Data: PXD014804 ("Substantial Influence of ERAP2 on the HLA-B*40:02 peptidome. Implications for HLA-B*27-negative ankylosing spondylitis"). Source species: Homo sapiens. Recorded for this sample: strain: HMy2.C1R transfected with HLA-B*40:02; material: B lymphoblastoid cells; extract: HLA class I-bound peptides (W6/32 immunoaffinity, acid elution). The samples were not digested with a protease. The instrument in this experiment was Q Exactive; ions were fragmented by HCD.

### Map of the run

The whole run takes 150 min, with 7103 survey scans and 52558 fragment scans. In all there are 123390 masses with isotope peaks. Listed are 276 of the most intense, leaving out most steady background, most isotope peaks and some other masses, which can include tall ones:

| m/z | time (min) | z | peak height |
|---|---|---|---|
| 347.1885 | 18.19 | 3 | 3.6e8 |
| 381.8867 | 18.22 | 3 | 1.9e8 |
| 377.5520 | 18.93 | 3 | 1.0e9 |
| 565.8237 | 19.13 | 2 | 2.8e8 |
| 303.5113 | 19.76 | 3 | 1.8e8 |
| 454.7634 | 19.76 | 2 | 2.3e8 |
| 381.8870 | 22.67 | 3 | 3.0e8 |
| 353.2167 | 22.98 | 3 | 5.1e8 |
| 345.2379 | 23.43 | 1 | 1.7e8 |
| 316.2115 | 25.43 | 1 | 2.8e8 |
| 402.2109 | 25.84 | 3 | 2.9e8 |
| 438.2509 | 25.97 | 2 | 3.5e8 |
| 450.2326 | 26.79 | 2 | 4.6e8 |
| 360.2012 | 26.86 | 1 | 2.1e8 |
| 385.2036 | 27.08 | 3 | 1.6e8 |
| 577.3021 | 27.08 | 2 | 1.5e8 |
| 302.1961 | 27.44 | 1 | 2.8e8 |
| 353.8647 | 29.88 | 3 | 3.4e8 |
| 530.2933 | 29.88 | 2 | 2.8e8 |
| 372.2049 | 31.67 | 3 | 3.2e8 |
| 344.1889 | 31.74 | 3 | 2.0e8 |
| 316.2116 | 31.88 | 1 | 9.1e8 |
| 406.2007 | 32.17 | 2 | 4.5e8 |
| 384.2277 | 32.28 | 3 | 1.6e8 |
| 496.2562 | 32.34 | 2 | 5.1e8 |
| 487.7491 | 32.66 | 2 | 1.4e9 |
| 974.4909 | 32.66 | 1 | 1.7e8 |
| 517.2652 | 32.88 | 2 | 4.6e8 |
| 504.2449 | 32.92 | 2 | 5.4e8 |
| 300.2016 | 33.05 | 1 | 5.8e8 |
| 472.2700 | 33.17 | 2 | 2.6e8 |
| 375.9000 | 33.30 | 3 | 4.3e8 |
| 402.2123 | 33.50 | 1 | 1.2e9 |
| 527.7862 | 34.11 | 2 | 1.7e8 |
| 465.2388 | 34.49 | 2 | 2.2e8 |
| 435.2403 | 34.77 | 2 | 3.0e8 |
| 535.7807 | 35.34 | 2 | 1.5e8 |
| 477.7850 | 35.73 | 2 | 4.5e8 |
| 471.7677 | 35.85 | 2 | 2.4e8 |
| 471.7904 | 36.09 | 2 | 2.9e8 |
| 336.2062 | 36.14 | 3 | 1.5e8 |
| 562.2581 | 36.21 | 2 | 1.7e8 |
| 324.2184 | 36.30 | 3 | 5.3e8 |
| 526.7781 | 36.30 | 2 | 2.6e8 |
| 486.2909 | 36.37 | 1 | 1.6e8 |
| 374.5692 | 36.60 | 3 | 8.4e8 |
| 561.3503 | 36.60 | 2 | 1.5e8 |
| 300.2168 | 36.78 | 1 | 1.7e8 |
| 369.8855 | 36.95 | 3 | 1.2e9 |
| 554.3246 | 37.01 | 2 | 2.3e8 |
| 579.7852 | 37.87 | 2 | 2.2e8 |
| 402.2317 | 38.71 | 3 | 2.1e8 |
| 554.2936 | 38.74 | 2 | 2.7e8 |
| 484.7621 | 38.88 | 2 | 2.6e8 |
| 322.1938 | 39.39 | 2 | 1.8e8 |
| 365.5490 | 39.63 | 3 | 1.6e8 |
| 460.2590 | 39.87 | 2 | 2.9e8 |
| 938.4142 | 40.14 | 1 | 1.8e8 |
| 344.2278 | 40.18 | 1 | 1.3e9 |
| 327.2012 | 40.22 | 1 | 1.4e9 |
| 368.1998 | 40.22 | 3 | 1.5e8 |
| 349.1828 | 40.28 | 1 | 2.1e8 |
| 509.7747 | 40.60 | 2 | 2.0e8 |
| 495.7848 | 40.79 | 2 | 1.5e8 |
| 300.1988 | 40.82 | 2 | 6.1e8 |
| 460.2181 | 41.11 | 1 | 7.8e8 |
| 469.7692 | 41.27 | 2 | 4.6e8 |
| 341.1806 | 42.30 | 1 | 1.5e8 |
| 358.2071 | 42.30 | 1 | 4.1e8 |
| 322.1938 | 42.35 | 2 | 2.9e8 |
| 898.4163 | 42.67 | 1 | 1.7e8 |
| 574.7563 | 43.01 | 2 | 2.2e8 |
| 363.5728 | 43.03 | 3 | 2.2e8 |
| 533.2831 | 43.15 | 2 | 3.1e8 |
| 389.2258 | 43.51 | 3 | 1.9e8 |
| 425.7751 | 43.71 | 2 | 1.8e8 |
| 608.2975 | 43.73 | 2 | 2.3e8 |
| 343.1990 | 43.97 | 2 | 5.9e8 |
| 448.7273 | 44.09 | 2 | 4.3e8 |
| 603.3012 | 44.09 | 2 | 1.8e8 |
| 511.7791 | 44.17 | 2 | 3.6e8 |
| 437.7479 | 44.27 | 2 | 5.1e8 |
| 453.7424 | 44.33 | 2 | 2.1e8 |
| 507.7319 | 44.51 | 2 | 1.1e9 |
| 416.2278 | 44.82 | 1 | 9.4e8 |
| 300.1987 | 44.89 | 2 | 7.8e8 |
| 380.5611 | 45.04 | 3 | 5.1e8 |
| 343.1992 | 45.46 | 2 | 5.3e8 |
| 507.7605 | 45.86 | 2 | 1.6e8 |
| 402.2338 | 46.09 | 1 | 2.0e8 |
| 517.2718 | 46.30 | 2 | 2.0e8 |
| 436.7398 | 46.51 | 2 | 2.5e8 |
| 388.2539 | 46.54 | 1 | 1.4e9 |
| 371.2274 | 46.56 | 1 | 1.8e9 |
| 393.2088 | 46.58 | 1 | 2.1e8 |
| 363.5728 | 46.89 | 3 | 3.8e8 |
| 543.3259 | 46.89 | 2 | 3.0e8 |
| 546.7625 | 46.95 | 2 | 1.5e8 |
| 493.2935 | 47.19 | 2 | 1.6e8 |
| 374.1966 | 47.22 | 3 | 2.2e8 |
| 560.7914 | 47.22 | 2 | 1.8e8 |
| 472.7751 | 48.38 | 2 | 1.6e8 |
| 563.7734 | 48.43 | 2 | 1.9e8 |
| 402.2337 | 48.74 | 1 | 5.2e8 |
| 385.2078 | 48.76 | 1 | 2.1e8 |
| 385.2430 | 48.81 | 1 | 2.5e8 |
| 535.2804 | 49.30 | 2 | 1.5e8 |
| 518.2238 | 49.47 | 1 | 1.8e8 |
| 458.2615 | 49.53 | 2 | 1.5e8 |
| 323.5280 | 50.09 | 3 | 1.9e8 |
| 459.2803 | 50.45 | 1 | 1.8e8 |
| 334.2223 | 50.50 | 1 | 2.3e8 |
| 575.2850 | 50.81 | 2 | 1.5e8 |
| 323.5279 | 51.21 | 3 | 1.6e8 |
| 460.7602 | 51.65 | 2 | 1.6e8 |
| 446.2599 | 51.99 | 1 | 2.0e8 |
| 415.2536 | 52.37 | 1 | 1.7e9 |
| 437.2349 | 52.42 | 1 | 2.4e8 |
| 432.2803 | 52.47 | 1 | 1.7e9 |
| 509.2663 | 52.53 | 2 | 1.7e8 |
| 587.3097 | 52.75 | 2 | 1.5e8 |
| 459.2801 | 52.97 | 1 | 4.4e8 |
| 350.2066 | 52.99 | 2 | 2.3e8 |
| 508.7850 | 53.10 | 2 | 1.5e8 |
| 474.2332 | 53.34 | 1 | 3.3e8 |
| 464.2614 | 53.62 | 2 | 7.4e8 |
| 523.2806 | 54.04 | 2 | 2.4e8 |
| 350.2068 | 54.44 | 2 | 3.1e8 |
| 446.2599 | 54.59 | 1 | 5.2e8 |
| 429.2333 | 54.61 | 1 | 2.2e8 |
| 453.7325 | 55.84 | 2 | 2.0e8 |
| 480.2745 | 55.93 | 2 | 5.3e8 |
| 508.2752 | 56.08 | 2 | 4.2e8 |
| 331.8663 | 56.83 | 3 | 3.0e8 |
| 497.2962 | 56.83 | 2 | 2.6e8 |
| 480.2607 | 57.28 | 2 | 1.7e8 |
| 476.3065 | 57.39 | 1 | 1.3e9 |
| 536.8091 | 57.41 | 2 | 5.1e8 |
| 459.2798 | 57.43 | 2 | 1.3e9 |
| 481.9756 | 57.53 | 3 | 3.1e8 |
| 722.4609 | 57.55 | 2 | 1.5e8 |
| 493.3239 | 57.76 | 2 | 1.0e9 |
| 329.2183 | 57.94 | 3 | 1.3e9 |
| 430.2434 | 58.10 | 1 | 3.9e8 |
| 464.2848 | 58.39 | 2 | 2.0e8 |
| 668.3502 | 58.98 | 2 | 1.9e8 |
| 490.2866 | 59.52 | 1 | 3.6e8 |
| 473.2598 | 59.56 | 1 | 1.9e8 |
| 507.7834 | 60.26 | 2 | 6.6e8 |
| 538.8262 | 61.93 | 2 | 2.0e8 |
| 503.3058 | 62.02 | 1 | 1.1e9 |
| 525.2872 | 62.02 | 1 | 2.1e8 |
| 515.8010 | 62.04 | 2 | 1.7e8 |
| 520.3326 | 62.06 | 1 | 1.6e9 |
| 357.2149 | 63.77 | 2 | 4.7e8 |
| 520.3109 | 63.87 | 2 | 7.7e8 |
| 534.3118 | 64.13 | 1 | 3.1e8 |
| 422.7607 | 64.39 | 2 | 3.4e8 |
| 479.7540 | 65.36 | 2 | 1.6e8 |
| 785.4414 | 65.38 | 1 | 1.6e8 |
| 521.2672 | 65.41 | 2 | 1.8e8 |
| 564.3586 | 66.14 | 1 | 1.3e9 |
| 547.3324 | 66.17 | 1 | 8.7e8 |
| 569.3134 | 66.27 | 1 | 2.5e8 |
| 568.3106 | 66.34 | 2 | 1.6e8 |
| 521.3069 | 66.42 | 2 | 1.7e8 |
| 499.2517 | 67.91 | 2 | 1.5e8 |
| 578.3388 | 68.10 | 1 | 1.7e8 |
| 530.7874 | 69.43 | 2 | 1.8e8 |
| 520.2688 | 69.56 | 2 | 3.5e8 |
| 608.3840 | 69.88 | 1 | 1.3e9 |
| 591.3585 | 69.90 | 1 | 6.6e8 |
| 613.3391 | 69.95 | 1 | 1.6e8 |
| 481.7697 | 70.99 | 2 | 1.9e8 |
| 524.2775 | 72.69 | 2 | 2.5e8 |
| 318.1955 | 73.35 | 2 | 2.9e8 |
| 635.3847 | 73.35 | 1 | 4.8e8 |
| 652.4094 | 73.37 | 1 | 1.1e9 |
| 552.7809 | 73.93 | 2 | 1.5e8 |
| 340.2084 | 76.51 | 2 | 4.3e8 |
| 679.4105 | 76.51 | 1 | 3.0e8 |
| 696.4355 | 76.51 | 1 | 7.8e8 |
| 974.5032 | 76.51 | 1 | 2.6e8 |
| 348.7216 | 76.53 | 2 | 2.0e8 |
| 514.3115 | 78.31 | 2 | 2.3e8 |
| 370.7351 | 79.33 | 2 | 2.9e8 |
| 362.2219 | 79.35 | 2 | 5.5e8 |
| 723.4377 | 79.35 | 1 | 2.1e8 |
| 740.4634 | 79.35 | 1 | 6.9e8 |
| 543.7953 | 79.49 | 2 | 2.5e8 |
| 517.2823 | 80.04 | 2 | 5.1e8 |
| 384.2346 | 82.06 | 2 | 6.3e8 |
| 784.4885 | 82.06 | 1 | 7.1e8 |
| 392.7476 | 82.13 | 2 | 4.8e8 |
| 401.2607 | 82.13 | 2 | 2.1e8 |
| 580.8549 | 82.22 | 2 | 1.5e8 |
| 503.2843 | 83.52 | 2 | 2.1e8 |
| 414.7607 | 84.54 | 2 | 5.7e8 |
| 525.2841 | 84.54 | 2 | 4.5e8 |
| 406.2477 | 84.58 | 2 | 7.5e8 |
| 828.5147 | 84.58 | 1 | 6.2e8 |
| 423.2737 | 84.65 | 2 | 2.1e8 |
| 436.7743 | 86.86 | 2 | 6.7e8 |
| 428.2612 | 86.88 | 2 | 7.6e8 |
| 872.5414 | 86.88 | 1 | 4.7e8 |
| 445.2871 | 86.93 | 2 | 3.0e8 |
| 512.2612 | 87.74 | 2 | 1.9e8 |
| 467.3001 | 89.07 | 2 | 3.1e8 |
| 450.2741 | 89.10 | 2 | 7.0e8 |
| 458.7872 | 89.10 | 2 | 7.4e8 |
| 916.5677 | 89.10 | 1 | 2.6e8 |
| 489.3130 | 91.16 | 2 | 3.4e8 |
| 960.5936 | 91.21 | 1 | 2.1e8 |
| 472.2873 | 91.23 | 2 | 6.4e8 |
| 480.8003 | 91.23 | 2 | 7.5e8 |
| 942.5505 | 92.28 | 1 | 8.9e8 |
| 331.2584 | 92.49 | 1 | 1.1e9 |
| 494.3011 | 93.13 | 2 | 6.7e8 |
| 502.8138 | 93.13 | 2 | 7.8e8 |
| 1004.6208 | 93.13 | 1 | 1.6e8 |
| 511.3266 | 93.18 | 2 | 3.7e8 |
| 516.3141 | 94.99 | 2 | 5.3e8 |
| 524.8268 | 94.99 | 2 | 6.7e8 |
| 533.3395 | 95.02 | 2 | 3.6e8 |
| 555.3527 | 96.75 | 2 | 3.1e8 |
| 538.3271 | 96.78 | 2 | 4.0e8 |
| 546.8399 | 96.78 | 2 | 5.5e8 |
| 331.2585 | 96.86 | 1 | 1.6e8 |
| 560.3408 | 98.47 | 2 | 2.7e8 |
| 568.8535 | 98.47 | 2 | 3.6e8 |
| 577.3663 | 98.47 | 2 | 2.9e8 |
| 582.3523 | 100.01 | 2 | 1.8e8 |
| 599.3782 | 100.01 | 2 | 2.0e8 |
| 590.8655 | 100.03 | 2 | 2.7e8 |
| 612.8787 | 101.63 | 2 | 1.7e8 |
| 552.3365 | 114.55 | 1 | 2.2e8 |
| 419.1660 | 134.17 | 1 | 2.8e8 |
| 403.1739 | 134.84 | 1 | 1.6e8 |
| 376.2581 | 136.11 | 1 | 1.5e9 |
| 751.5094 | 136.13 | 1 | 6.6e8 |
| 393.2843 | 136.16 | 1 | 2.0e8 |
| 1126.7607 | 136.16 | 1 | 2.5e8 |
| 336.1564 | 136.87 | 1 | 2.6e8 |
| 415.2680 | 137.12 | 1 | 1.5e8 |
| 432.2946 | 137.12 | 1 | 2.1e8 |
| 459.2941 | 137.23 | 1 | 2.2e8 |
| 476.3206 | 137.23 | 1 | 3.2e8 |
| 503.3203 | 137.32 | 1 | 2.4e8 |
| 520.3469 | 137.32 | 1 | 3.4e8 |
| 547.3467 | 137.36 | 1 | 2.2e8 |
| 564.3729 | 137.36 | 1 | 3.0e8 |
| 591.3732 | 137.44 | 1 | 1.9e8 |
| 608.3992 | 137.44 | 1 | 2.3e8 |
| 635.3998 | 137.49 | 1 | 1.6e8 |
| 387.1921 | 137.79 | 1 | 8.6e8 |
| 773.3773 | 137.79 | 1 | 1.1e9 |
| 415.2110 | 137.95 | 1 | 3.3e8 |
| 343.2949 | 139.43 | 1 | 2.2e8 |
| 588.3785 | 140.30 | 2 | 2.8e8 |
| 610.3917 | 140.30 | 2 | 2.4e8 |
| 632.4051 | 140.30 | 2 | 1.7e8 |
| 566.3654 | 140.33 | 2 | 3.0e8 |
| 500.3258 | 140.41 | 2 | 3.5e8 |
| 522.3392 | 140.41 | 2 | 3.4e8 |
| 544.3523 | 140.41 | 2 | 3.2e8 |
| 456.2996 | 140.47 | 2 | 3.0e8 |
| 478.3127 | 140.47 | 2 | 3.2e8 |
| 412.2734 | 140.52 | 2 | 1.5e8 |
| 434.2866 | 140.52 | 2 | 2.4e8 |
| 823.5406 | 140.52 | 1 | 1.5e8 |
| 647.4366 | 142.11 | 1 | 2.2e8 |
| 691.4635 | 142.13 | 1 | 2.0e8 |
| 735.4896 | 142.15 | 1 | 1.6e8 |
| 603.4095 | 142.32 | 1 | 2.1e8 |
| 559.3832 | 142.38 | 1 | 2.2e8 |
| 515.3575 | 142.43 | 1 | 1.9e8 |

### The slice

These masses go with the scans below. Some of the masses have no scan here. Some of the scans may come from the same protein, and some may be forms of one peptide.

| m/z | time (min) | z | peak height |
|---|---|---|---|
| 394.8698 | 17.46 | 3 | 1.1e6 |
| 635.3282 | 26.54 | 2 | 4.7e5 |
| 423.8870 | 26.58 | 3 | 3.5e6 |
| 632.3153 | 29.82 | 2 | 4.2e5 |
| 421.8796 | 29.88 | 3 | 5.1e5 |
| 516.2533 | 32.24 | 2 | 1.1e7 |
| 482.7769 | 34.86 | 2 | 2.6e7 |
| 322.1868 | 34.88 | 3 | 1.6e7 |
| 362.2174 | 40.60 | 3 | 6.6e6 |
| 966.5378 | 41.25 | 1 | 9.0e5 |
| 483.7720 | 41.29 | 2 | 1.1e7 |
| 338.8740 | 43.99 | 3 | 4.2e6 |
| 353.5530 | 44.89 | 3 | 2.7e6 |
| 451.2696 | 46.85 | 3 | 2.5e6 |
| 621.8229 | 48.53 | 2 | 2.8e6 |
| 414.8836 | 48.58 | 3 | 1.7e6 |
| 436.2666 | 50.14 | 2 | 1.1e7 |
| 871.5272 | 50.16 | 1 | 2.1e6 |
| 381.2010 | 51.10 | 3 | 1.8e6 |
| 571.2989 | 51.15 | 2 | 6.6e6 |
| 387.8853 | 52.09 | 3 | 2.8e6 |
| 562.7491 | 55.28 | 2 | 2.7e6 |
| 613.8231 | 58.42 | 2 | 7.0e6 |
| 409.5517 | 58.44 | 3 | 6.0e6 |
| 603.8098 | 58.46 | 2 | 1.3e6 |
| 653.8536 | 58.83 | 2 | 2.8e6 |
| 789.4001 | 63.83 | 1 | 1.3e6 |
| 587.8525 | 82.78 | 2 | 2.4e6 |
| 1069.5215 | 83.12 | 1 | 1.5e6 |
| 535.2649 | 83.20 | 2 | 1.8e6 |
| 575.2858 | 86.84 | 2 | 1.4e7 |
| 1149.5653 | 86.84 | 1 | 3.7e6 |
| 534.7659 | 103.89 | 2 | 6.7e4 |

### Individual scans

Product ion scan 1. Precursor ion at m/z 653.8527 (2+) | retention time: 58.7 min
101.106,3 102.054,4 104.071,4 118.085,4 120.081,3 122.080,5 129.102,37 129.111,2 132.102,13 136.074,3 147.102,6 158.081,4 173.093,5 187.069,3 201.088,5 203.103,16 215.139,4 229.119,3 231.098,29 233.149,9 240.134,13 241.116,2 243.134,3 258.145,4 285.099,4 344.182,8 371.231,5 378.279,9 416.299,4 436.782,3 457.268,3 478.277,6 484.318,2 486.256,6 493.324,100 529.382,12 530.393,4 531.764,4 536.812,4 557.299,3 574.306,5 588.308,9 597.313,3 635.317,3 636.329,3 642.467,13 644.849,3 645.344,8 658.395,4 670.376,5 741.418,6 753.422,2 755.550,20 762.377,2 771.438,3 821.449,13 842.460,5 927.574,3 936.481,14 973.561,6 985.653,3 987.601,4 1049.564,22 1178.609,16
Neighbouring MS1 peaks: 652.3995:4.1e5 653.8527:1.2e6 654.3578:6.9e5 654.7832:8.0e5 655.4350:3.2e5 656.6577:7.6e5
Peptide candidates: {"KEIDYQRELL": "firm, 99%"}
Ions assigned:
ion	m/z
y1	132.102
y5	658.395
y6	821.449
y7	936.481
y8	1049.564
y9	1178.609
b2	258.145
b3	371.231
b4	486.256
b8(2+)	531.764
b9(2+)	588.308
b2-18	240.134
b2-17	241.116
a1	101.106
parent-18(2+)	644.849
parent-17(2+)	645.344
immonium E	102.054
immonium Y	136.074

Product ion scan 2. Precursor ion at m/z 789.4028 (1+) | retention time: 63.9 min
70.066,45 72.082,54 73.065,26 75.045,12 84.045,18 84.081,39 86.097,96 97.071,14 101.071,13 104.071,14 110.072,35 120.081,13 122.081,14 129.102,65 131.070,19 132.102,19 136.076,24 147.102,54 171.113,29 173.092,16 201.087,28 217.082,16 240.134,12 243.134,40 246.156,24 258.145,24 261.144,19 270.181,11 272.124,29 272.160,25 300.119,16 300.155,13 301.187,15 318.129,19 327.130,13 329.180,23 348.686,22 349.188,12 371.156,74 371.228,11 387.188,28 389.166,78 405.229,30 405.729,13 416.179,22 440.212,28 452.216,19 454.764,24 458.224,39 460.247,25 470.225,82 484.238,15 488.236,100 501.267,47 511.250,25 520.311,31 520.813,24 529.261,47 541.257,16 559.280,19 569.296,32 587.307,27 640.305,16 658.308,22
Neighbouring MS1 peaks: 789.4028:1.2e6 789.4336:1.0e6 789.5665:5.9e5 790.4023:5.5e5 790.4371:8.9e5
Peptide candidates: {"AEKEAEL": "good, 85%", "other": "speculative, 15%"}
Ions assigned:
ion	m/z
y1	132.102
y2	261.144
b2	201.087
b3	329.180
b4	458.224
b5	529.261
b6	658.308
y2-18	243.134
b4-18	440.212
b5-18	511.250
b6-18	640.305
a2	173.092
a3	301.187
a5	501.267
internal-EKE	387.188
immonium E-18	84.045
immonium K-17	84.081
immonium L/I	86.097

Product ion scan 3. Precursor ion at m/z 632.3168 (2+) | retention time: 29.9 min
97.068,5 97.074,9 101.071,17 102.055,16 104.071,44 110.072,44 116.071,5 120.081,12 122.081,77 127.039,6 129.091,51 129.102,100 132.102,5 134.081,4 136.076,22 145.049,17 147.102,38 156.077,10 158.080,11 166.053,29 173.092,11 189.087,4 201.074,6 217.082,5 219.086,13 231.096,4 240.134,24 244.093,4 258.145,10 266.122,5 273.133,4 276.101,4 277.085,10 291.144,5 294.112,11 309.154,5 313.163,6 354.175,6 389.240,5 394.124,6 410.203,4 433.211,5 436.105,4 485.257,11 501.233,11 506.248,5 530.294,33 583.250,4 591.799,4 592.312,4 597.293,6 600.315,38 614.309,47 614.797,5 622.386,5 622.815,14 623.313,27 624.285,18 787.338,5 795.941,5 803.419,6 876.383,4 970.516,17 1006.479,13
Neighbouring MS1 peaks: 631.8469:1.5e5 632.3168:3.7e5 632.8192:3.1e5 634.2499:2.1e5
Peptide candidates: {"KEIQDKLDQM[Oxidation]": "good, 90%"}
Ions assigned:
ion	m/z
y1	166.053
y2	294.112
y8	1006.479
b2	258.145
b5	614.309
b8	970.516
y2-18	276.101
y2-17	277.085
y7-17	876.383
b2-18	240.134
b5-17	597.293
parent-64(2+)	600.315
parent-18(2+)	623.313
immonium Q	101.071
immonium E	102.055

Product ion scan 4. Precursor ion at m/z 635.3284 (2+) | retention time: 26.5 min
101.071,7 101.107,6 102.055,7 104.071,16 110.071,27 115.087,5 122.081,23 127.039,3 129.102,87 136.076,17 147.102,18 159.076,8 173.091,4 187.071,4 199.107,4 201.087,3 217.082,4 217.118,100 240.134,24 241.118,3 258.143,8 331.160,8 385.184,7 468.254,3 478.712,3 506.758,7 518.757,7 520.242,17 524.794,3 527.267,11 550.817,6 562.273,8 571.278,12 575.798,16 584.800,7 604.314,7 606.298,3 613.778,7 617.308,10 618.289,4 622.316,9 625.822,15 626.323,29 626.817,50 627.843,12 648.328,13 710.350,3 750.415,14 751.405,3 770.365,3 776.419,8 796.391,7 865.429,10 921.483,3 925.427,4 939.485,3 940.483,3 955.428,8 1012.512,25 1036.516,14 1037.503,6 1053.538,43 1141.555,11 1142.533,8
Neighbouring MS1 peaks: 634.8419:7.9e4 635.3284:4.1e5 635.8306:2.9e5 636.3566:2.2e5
Peptide candidates: {"KEFDKKYNPT": "firm, 99%"}
Ions assigned:
ion	m/z
y2	217.118
y3	331.160
y5	622.316
y6	750.415
y7	865.429
y8	1012.512
y8(2+)	506.758
y9	1141.555
y9(2+)	571.278
b2	258.143
b4	520.242
b5	648.328
b6	776.419
b7	939.485
b8	1053.538
b8(2+)	527.267
b9(2+)	575.798
y1-18	102.055
y2-18	199.107
y5-18	604.314
y9-18(2+)	562.273
b2-18	240.134
b2-17	241.118
b7-18	921.483
b8-17	1036.516
b8-17(2+)	518.757
a1	101.107
parent-18(2+)	626.323
parent-17(2+)	626.817
immonium Y	136.076
b7 M+1	940.483

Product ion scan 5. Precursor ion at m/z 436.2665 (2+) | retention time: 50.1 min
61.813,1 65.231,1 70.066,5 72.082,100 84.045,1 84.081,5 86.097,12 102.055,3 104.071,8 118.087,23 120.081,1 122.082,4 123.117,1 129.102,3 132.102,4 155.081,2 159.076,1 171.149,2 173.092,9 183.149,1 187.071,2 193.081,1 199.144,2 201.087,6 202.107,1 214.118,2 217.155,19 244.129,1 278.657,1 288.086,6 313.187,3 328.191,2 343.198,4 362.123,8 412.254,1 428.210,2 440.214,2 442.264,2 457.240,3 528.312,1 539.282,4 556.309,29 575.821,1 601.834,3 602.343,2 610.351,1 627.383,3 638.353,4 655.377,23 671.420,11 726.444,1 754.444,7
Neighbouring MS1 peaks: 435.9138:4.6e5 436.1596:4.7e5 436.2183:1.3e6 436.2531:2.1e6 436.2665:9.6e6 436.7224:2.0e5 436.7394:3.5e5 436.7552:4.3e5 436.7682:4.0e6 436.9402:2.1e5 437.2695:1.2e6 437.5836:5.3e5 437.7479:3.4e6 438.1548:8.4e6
Peptide candidates: {"KDVNVVVV": "firm, 99%"}
Ions assigned:
ion	m/z
y1	118.087
y2	217.155
b2	244.129
b3	343.198
b4	457.240
b5	556.309
b5(2+)	278.657
b6	655.377
b6(2+)	328.191
b7	754.444
y2-18	199.144
b4-17	440.214
b5-17	539.282
b6-17	638.353
a5	528.312
a6	627.383
internal-VN	214.118
internal-VNV	313.187
internal-VNVV	412.254
immonium V	72.082
immonium K-17	84.081

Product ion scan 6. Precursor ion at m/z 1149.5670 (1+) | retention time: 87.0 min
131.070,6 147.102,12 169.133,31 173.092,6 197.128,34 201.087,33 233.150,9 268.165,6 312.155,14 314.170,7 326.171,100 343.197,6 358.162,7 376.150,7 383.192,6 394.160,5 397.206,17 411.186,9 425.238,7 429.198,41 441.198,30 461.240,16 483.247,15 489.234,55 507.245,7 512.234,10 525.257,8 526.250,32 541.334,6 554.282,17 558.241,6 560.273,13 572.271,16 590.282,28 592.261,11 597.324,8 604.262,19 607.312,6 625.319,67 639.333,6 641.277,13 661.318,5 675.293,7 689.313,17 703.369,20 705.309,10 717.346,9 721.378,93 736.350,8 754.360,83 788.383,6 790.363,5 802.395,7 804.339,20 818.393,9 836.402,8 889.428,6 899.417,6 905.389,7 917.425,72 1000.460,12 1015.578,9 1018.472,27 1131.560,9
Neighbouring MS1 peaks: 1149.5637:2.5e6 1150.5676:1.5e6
Peptide candidates: {"AELDPVEYTL": "firm, 99%"}
Ions assigned:
ion	m/z
y2	233.150
y4	525.257
y6	721.378
y7	836.402
b2	201.087
b3	314.170
b4	429.198
b5	526.250
b6	625.319
b7	754.360
b8	917.425
b9	1018.472
y4-18	507.245
y6-18	703.369
y7-18	818.393
b6-18	607.312
b7-18	736.350
b8-18	899.417
b9-18	1000.460
a2	173.092
a6	597.324
a8	889.428
parent-18	1131.560
internal-PV-28	169.133
internal-PV	197.128
internal-DPV	312.155
internal-LDP	326.171
internal-ELD	358.162
internal-EYT-18	376.150
internal-EYT	394.160
internal-LDPV	425.238
internal-DPVE	441.198
internal-PVEY	489.234
internal-PVEYT	590.282

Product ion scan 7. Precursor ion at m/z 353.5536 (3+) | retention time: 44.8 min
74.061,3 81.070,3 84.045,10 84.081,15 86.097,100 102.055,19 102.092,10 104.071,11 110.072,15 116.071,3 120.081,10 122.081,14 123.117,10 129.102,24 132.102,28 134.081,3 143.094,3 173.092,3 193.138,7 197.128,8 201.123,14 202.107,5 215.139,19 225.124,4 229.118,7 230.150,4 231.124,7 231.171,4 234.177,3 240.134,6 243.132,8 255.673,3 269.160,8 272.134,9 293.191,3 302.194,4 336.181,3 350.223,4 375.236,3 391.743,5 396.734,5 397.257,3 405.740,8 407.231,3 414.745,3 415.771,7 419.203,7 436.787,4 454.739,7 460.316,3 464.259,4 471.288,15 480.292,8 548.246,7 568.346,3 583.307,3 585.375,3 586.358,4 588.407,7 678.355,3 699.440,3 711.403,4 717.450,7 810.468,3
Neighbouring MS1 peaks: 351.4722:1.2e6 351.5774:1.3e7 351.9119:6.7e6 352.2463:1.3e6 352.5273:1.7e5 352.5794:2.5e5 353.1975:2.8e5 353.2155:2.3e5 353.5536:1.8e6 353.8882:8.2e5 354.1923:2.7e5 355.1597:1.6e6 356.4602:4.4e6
Peptide candidates: {"VEIEKTKVL": "firm, 99%"}
Ions assigned:
ion	m/z
y1	132.102
y2	231.171
y4	460.316
y5	588.407
y6	717.450
y7(2+)	415.771
y8(2+)	480.292
b2	229.118
b7(2+)	414.745
y6-18	699.440
y6-18(2+)	350.223
y8-18(2+)	471.288
b7-18	810.468
b7-18(2+)	405.740
a2	201.123
internal-EI-28	215.139
internal-EI-18	225.124
internal-KT	230.150
internal-EI	243.132
immonium T	74.061
immonium E-18	84.045
immonium K-17	84.081
immonium L/I	86.097
immonium E	102.055

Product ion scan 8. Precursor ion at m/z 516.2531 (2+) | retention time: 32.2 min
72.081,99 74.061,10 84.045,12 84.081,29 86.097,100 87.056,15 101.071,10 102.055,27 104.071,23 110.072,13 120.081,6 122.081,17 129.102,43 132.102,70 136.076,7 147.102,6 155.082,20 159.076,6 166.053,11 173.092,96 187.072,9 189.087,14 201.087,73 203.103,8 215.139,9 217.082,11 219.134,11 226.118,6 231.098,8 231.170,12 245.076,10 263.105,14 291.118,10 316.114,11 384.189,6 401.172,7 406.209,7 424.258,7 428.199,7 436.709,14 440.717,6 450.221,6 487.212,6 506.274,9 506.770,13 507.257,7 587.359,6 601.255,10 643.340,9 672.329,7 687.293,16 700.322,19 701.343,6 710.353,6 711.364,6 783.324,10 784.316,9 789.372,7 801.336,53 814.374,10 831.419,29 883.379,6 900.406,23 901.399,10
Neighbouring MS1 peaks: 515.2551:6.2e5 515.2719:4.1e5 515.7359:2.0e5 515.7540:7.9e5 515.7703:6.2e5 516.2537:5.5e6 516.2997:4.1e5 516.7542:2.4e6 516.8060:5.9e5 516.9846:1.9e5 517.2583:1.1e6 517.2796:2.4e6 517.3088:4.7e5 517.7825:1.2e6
Peptide candidates: {"AEDENKNVL": "firm, 98%"}
Ions assigned:
ion	m/z
y1	132.102
y2	231.170
y7	831.419
b2	201.087
b3	316.114
b6	687.293
b7	801.336
b7(2+)	401.172
b8	900.406
b7-18	783.324
b7-17	784.316
b8-17	883.379
a2	173.092
internal-ED-28	217.082
internal-ED	245.076
internal-DENK	487.212
immonium V	72.081
immonium E-18	84.045
immonium K-17	84.081
immonium L/I	86.097
immonium N	87.056
immonium E	102.055

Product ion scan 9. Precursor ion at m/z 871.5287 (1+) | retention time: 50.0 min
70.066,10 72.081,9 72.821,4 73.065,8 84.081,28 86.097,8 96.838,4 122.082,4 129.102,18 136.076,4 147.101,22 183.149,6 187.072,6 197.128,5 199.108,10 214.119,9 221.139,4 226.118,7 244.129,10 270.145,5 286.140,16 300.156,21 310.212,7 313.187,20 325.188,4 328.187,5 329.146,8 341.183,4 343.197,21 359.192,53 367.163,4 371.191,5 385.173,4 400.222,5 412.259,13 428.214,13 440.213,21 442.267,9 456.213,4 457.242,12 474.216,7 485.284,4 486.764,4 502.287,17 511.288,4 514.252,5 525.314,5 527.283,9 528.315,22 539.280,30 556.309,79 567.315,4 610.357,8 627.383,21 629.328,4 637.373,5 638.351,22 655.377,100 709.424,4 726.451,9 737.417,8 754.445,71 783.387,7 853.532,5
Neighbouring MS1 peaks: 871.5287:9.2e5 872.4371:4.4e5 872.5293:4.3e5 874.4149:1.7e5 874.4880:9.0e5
The same neutral mass as scan 5, at another charge and at about the same time. Recurring here: that scan's b2, b3, b4, b5, b6 and b7.
Peptide candidates: {"KDVNVVVV": "firm, 99%"}
Ions assigned:
ion	m/z
b2	244.129
b3	343.197
b4	457.242
b5	556.309
b6	655.377
b7	754.445
b4-17	440.213
b5-17	539.280
b6-18	637.373
b6-17	638.351
b7-17	737.417
a5	528.315
a6	627.383
a7	726.451
internal-VN	214.119
internal-VNV	313.187
internal-DVN	329.146
internal-DVNV	428.214
immonium V	72.081
immonium K-17	84.081

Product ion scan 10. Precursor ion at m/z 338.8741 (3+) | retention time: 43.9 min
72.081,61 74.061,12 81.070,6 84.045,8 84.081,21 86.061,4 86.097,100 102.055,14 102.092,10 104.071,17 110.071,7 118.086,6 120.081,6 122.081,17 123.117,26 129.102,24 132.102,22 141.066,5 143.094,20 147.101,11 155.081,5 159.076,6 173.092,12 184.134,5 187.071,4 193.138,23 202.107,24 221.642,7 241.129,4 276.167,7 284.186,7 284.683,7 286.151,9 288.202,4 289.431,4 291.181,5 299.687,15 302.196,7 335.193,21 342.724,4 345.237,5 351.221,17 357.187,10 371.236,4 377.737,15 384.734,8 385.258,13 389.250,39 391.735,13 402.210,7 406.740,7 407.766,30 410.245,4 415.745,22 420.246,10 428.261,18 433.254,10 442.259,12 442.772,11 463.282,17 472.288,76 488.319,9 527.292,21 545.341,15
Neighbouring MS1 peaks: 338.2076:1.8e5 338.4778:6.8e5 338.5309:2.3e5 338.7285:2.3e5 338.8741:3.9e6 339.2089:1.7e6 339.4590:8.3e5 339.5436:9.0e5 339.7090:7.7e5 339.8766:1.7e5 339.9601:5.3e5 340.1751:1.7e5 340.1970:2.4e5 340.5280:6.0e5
Peptide candidates: {"AERLGVTRL": "firm, 98%"}
Ions assigned:
ion	m/z
y1	132.102
y2	288.202
y3	389.250
y4	488.319
y5	545.341
y7(2+)	407.766
y8(2+)	472.288
b3	357.187
b5	527.292
b8(2+)	442.259
y3-18	371.236
y8-18(2+)	463.282
b8-18(2+)	433.254
a2	173.092
internal-ER	286.151
immonium V	72.081
immonium T	74.061
immonium E-18	84.045
immonium L/I	86.097
immonium E	102.055

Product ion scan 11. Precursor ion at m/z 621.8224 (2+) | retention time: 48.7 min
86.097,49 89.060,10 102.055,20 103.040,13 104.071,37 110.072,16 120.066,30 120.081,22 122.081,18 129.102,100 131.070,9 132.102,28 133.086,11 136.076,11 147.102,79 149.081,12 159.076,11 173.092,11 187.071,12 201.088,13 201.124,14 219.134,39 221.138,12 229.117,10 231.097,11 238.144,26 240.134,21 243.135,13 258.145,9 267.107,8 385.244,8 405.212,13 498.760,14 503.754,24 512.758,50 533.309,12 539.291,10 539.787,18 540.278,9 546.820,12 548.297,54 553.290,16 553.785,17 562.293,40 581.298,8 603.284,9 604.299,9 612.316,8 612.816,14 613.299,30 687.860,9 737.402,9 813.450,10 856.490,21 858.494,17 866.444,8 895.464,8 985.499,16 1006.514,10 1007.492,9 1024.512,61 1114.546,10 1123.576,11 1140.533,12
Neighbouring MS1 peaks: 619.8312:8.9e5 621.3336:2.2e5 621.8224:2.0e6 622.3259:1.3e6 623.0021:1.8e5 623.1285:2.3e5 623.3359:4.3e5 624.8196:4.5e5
Peptide candidates: {"KEFKGFGTEVT": "firm, 99%"}
Ions assigned:
ion	m/z
y1	120.066
y2	219.134
y9	985.499
y10	1114.546
b2	258.145
b3	405.212
b4	533.309
b6	737.402
b8	895.464
b9	1024.512
b9(2+)	512.758
b10	1123.576
b10(2+)	562.293
y1-18	102.055
y2-18	201.124
b2-18	240.134
b9-17	1007.492
b9-18(2+)	503.754
b10-18(2+)	553.290
b10-17(2+)	553.785
parent-18(2+)	612.816
immonium F	120.081

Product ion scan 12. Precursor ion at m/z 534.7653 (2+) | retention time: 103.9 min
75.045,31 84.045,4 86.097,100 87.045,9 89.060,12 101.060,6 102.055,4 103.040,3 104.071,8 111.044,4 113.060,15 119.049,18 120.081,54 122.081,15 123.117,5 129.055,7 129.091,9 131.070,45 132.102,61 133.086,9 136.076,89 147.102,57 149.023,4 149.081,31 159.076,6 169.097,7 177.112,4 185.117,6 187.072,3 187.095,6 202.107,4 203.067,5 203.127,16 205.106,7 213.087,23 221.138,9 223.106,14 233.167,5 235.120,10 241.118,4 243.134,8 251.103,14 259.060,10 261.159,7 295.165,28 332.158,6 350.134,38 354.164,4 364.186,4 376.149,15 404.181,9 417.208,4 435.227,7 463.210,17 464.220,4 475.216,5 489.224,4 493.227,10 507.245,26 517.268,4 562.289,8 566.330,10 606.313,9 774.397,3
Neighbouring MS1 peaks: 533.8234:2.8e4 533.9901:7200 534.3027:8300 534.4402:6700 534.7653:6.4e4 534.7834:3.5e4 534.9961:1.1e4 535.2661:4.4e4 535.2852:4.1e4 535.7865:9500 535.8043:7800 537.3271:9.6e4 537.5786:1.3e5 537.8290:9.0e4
Peptide candidates: {"SDFLVPDYL": "firm, 99%"}
Ions assigned:
ion	m/z
y1	132.102
y2	295.165
y4	507.245
y5	606.313
b2	203.067
b3	350.134
b5	562.289
internal-PD	213.087
internal-FL-28	233.167
internal-FL	261.159
internal-PDY	376.149
internal-VPDY	475.216
immonium L/I	86.097
immonium F	120.081
immonium Y	136.076

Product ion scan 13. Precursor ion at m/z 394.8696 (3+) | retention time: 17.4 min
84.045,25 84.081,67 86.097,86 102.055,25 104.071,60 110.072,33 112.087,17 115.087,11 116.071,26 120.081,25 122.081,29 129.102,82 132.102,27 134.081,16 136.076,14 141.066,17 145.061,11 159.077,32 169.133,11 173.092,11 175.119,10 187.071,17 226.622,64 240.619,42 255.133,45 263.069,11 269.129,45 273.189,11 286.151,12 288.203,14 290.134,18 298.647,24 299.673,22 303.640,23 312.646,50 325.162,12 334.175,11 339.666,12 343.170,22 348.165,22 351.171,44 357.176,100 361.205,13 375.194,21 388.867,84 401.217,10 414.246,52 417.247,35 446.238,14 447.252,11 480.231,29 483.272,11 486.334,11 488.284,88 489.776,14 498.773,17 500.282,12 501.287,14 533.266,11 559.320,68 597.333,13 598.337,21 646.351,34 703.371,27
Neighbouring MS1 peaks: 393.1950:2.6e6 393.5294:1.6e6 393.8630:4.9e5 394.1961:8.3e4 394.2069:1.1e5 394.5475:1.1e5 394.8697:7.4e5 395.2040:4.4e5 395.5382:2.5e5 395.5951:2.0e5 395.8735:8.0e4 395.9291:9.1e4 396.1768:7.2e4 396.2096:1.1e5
Peptide candidates: {"GERHGSAAERL": "firm, 99%"}
Ions assigned:
ion	m/z
y1	132.102
y2	288.203
y3	417.247
y4	488.284
y5	559.320
y6	646.351
y7	703.371
y9(2+)	498.773
b2	187.071
b3	343.170
b4	480.231
b4(2+)	240.619
b5(2+)	269.129
b6(2+)	312.646
b7(2+)	348.165
b3-18	325.162
b6-18(2+)	303.640
a2	159.077
parent-18(3+)	388.867
internal-GS	145.061
internal-ER	286.151
immonium E-18	84.045
immonium L/I	86.097
immonium E	102.055
immonium H	110.072
immonium R-17	112.087

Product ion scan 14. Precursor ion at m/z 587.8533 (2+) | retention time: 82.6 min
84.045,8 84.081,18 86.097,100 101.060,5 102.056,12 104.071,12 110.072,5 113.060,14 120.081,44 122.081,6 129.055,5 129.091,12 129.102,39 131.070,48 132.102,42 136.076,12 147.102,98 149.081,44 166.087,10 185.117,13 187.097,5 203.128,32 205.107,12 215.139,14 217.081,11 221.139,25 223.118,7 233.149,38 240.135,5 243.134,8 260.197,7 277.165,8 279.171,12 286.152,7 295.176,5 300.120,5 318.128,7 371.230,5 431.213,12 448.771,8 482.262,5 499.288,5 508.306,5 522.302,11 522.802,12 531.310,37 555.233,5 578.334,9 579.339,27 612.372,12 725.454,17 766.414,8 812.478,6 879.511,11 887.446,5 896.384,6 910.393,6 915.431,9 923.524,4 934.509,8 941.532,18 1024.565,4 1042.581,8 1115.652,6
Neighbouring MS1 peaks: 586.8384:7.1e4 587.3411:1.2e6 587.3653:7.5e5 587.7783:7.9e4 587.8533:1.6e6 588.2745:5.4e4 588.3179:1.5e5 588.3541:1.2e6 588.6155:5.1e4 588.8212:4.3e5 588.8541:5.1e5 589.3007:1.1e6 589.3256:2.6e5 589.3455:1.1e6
Peptide candidates: no confident match

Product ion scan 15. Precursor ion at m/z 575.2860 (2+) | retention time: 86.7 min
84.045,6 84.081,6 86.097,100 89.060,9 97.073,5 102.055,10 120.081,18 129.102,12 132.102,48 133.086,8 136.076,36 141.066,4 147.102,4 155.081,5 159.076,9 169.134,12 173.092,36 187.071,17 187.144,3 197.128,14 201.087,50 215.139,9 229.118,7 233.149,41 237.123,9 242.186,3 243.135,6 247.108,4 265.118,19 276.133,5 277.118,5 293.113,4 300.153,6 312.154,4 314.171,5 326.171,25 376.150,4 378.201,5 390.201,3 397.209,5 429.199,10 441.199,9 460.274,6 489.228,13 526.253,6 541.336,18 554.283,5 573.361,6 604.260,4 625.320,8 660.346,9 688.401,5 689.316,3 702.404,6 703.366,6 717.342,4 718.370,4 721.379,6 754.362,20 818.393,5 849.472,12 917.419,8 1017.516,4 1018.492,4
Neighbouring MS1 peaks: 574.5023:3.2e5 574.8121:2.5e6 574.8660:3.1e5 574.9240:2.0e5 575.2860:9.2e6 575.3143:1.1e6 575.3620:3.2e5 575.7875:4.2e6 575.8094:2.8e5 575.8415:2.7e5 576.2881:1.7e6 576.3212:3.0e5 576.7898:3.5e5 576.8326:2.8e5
Same neutral mass as scan 6, at another charge and at about the same time. The peaks in common include that scan's b3, b4, b5, b6, b7, b8, y2 and y6.
Peptide candidates: {"AELDPVEYTL": "firm, 99%"}
Ions assigned:
ion	m/z
y1	132.102
y2	233.149
y6	721.379
b2	201.087
b3	314.171
b4	429.199
b5	526.253
b6	625.320
b7	754.362
b8	917.419
y2-18	215.139
y3-18	378.201
y6-18	703.366
y7-18	818.393
a2	173.092
internal-PV-28	169.134
internal-PV	197.128
internal-LD	229.118
internal-YT-28	237.123
internal-EL	243.135
internal-YT-18	247.108
internal-YT	265.118
internal-EY	293.113
internal-DPV	312.154
internal-LDP	326.171
internal-DPVE	441.199
immonium E-18	84.045
immonium L/I	86.097
immonium E	102.055
immonium Y	136.076

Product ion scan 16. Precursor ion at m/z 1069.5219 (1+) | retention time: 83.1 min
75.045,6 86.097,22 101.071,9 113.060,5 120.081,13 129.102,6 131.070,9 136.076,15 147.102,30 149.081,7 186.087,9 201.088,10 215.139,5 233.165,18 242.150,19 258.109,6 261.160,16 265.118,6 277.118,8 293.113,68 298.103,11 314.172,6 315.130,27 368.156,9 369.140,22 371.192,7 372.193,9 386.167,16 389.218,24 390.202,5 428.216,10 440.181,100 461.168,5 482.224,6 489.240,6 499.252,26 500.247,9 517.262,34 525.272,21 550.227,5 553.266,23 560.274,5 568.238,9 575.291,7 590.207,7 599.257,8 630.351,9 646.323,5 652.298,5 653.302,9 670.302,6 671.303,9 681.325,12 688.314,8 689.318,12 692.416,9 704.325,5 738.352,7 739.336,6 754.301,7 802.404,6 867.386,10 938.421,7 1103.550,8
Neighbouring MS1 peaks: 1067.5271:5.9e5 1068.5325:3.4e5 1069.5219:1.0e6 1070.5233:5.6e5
Peptide candidates: {"YEFIQGEAL": "firm, 99%"}
Ions assigned:
ion	m/z
y5	517.262
y6	630.351
b2	293.113
b3	440.181
b4	553.266
b5	681.325
b6	738.352
b7	867.386
b8	938.421
y3-18	314.172
y4-18	371.192
y5-18	499.252
a2	265.118
a4	525.272
internal-QG	186.087
internal-EA	201.088
internal-FI-28	233.165
internal-IQ	242.150
internal-GEA	258.109
internal-FI	261.160
internal-EF	277.118
internal-QGE	315.130
internal-EFI-18	372.193
internal-QGEA	386.167
internal-FIQ	389.218
internal-EFI	390.202
internal-IQGE	428.216
immonium L/I	86.097
immonium Q	101.071
immonium F	120.081
immonium Y	136.076

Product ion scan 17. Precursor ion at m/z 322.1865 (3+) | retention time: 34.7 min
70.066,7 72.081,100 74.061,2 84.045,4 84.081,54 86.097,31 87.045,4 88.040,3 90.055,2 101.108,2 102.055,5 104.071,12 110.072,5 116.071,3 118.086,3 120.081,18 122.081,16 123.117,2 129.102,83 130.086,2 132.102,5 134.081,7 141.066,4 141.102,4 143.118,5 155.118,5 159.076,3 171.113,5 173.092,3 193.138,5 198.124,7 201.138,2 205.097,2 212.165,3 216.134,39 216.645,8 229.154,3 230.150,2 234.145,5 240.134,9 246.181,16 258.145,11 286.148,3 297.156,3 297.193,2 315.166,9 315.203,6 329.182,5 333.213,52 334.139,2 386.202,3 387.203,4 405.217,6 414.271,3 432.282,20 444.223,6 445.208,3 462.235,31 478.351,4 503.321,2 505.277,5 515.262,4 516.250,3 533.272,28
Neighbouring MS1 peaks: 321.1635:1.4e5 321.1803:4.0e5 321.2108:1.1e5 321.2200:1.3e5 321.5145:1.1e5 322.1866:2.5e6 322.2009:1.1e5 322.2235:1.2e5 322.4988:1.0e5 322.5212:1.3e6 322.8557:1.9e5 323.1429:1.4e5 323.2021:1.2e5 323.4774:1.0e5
Peptide candidates: {"KEFGAVSKV": "firm, 99%"}
Ions assigned:
ion	m/z
y1	118.086
y2	246.181
y3	333.213
y4	432.282
y4(2+)	216.645
y5	503.321
b2	258.145
b3	405.217
b4	462.235
b5	533.272
y2-17	229.154
y3-18	315.203
y4-18	414.271
b2-18	240.134
b3-18	387.203
b4-18	444.223
b4-17	445.208
b5-18	515.262
b5-17	516.250
a1	101.108
a2	230.150
a5	505.277
internal-AV-28	143.118
internal-AV	171.113
internal-SK-18	198.124
internal-FG	205.097
internal-SK	216.134
internal-GAVS	315.166
internal-EFG	334.139
immonium V	72.081
immonium E-18	84.045
immonium K-17	84.081
immonium E	102.055
immonium F	120.081

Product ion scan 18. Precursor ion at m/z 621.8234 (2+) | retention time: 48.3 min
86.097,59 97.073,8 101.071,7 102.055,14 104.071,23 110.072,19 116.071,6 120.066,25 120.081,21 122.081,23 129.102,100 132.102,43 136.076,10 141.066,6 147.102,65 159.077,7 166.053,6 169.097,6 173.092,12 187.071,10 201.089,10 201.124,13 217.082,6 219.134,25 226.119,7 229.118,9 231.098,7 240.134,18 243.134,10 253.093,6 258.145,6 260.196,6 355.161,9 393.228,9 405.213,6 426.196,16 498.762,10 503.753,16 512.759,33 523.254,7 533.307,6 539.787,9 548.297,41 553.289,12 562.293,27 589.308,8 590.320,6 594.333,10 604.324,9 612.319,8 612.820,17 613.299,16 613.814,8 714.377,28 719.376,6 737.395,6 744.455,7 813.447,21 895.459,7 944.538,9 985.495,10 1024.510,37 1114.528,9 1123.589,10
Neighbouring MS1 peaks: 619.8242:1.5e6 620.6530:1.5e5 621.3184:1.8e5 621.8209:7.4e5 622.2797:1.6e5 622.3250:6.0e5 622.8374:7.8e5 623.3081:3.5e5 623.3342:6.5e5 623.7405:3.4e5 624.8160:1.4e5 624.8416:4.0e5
The same precursor as scan 11 and at about the same time. The peaks in common include scan 11's b9, b9(2+), b10, b10(2+), y1, y2, y9 and y10.
Peptide candidates: {"KEFKGFGTEVT": "firm, 99%"}
Ions assigned:
ion	m/z
y1	120.066
y2	219.134
y9	985.495
y10	1114.528
b2	258.145
b3	405.213
b4	533.307
b5	590.320
b6	737.395
b8	895.459
b9	1024.510
b9(2+)	512.759
b10	1123.589
b10(2+)	562.293
y1-18	102.055
y2-18	201.124
b2-18	240.134
b6-18	719.376
b9-18(2+)	503.753
b10-18(2+)	553.289
parent-18(2+)	612.820
parent-17(2+)	613.299
immonium F	120.081

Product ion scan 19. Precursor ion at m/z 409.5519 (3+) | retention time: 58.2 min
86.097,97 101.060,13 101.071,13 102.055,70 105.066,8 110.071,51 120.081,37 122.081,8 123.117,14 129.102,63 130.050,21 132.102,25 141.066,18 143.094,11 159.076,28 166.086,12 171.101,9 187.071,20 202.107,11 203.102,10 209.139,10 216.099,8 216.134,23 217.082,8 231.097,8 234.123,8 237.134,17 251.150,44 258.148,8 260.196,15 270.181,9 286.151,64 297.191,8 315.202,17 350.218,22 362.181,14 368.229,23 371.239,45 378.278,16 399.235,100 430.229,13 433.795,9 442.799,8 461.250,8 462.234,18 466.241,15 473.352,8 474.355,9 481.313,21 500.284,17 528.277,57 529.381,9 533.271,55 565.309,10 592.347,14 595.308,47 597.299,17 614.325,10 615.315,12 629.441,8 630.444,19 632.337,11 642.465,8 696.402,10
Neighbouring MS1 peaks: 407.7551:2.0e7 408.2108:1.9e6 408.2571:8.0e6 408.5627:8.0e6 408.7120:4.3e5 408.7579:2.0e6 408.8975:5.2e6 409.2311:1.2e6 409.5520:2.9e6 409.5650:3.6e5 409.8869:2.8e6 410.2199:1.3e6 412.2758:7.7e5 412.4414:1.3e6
Against scan 17, the neutral mass is about 262.10 Da heavier. The peaks in common include scan 17's b2, b4 and b5. Moved by the same mass: scan 17's y3 to 595.308 (y5 here).
Peptide candidates: {"KEFGAVSKVDF": "good, 90%"}
Ions assigned:
ion	m/z
y1	166.086
y5	595.308
b2	258.148
b4	462.234
b5	533.271
b6	632.337
b6-18	614.325
b6-17	615.315
immonium E	102.055
immonium F	120.081
Probable second peptide in the scan: RELESQLHVL, charge 3, m/z 408.56; its peaks: y1 132.102, b2 286.151, y3 368.229, b3 399.235, y4 481.313, b4 528.277, y6 696.402

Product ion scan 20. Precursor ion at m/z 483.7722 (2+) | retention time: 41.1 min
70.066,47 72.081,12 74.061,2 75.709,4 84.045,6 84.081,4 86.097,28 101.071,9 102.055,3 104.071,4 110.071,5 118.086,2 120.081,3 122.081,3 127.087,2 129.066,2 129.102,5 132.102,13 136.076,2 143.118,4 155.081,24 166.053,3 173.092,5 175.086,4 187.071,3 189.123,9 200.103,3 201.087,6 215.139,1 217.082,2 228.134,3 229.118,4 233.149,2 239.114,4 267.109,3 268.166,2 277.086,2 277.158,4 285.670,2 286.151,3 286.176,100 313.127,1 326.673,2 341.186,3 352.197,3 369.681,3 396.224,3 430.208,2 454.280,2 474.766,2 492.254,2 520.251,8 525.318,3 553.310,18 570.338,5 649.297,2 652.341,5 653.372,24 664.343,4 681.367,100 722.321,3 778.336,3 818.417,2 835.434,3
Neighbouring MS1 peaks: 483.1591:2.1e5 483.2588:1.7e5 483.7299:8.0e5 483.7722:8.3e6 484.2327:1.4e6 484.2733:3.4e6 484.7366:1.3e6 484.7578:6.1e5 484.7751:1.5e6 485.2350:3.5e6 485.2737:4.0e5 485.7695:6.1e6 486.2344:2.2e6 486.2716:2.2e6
Peptide candidates: {"REPVAQPGL": "firm, 99%"}
Ions assigned:
ion	m/z
y1	132.102
y2	189.123
y3	286.176
b2	286.151
b5	553.310
b5(2+)	277.158
b6	681.367
b6(2+)	341.186
b8	835.434
y3-18	268.166
y4-18	396.224
b6-17	664.343
b8-17	818.417
a5	525.318
a6	653.372
parent-18(2+)	474.766
internal-PG-28	127.087
internal-PG	155.081
internal-AQ	200.103
immonium P	70.066
immonium V	72.081
immonium E-18	84.045
immonium L/I	86.097
immonium Q	101.071
immonium E	102.055

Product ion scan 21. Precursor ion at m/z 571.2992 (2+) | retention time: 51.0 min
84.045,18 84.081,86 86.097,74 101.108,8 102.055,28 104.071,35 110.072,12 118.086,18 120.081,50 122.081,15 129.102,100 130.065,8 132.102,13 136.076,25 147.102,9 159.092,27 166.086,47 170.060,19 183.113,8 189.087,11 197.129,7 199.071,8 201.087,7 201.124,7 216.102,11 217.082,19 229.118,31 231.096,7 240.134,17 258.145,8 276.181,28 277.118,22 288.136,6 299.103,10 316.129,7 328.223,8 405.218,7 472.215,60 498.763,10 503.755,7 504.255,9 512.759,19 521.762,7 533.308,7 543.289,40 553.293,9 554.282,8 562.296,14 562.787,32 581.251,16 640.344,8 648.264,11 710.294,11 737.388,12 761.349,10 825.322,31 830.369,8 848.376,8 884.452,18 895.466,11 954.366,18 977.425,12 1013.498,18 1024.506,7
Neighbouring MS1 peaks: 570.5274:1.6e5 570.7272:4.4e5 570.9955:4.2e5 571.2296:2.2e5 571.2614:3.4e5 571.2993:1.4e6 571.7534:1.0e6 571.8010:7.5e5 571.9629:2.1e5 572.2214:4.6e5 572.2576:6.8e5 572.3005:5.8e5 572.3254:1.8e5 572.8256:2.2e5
Against scan 11, this peptide measures about 101.05 Da lighter. The peaks in common include that scan's b2, b3, b4, b8, b9 and b9(2+). Moved by the same mass: that scan's y2 to 118.086 (y1 here), y9 to 884.452 (y8 here), y10 to 1013.498 (y9 here).
Peptide candidates: {"KEFKGFGTEV": "firm, 99%"}
Ions assigned:
ion	m/z
y1	118.086
y8	884.452
y9	1013.498
b2	258.145
b3	405.218
b4	533.308
b8	895.466
b9	1024.506
b9(2+)	512.759
y2-18	229.118
b2-18	240.134
b9-18(2+)	503.755
a1	101.108
parent-18(2+)	562.296
parent-17(2+)	562.787
immonium E-18	84.045
immonium K-17	84.081
immonium E	102.055
immonium F	120.081
b9-18(2+) M+1	504.255

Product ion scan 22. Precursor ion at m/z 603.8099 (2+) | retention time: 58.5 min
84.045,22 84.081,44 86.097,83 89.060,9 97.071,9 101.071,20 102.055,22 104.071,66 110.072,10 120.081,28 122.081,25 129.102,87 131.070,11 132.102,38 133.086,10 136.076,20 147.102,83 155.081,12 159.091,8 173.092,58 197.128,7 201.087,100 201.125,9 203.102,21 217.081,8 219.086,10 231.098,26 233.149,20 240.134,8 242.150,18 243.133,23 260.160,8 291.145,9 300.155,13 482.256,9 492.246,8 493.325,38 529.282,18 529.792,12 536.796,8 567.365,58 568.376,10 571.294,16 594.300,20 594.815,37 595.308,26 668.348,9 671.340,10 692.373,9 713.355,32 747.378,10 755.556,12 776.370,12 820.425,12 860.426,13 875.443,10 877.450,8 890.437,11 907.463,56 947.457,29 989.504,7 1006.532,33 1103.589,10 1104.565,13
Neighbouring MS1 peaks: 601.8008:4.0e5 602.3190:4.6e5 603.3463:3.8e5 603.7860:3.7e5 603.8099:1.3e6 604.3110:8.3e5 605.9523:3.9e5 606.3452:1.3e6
Peptide candidates: {"AEVSQRFEQL": "firm, 99%"}
Ions assigned:
ion	m/z
y1	132.102
y2	260.160
y5	692.373
y6	820.425
y7	907.463
y8	1006.532
b2	201.087
b3	300.155
b6	671.340
b8	947.457
y2-18	242.150
y2-17	243.133
y7-17	890.437
y8-17	989.504
a2	173.092
immonium E-18	84.045
immonium L/I	86.097
immonium Q	101.071
immonium E	102.055
immonium F	120.081

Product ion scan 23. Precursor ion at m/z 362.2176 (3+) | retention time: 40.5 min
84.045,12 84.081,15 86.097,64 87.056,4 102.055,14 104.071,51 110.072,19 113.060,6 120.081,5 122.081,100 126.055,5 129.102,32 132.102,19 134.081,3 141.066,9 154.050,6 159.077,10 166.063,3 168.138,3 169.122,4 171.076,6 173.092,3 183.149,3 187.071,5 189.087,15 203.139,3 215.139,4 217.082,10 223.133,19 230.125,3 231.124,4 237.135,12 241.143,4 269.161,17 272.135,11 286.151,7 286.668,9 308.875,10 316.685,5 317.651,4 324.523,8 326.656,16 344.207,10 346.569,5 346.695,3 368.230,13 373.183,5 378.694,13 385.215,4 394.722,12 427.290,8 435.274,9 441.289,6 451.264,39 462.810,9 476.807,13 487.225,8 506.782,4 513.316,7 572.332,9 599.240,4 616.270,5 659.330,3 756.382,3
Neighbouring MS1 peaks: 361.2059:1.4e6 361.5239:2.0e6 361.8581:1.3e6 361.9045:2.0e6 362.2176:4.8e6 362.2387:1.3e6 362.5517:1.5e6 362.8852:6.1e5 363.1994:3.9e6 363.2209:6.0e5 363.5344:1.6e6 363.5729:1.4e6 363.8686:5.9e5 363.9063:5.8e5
Peptide candidates: {"RDLKHFRI": "good, 95%"}
Ions assigned:
ion	m/z
y1	132.102
y3	435.274
y4	572.332
y4(2+)	286.668
b2	272.135
b3	385.215
b4	513.316
b5-18(2+)	316.685
immonium K-17	84.081
immonium L/I	86.097
immonium H	110.072
immonium F	120.081

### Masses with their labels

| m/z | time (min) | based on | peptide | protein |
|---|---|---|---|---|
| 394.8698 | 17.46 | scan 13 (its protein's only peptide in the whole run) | GERHGSAAERL | SF3B4 (rests on one peptide) |
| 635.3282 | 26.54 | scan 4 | KEFDKKYNPT | DYNLL1 (or a close relative) |
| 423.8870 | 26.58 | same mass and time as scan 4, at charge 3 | KEFDKKYNPT | DYNLL1 (or a close relative) |
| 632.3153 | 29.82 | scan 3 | KEIQDKLDQM[Oxidation] | MACF1 |
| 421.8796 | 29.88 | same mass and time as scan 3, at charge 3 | KEIQDKLDQM[Oxidation] | MACF1 |
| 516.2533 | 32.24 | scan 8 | AEDENKNVL | ZBTB44 |
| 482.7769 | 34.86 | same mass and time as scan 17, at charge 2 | KEFGAVSKV | UTP15 |
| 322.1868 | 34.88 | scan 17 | KEFGAVSKV | UTP15 |
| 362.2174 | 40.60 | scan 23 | RDLKHFRI | UTP15 |
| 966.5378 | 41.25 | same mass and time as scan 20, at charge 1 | REPVAQPGL | TANC1 |
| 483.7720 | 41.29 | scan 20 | REPVAQPGL | TANC1 |
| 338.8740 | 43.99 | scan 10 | AERLGVTRL | MACF1 |
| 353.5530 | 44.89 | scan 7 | VEIEKTKVL | MACF1 |
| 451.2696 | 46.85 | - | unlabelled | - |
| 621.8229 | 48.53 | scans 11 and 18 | KEFKGFGTEVT | ETNK1 |
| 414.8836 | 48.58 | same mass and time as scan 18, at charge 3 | KEFKGFGTEVT | ETNK1 |
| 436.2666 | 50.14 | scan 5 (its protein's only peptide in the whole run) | KDVNVVVV | PRPF3 (rests on one peptide) |
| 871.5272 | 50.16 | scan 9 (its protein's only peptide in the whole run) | KDVNVVVV | PRPF3 (rests on one peptide) |
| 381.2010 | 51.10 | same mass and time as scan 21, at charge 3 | KEFKGFGTEV | ETNK1 |
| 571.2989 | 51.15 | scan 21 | KEFKGFGTEV | ETNK1 |
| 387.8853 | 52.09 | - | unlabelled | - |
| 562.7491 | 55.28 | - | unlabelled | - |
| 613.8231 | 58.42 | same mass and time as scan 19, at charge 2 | KEFGAVSKVDF | UTP15 |
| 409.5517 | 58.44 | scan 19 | KEFGAVSKVDF | UTP15 |
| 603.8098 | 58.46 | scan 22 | AEVSQRFEQL | MACF1 |
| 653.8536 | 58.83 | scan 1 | KEIDYQRELL | UTP15 |
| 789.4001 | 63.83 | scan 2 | AEKEAEL | - |
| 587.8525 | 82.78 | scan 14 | unlabelled | - |
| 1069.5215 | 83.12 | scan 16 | YEFIQGEAL | ETNK1 |
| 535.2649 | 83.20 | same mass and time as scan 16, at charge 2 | YEFIQGEAL | ETNK1 |
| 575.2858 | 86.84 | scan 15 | AELDPVEYTL | POP7 |
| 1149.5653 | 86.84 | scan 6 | AELDPVEYTL | POP7 |
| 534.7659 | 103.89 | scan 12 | SDFLVPDYL | ZBTB44 |

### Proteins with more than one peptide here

- Scans 1, 17, 19 and 23: 4 peptides of U3 small nucleolar RNA-associated protein 15 homolog (UTP15, Q8TED0). These scans cover residues 36-46, 366-373 and 472-481 of its 518 residues.
- Scans 3, 7, 10 and 22: 4 peptides of Microtubule-actin cross-linking factor 1, isoforms 1/2/3/4/5 (MACF1, Q9UPN3). These scans cover residues 262-270, 3478-3486, 4196-4205 and 5972-5981 of its 7388 residues.
- Scans 8 and 12: 2 peptides of Zinc finger and BTB domain-containing protein 44 (ZBTB44, Q8NCP5). These scans cover residues 64-72 and 523-531 of its 570 residues.
- Scans 11, 16, 18 and 21: 3 peptides of Ethanolamine kinase 1 (ETNK1, Q9HBU6). These scans cover residues 208-216 and 378-388 of its 452 residues.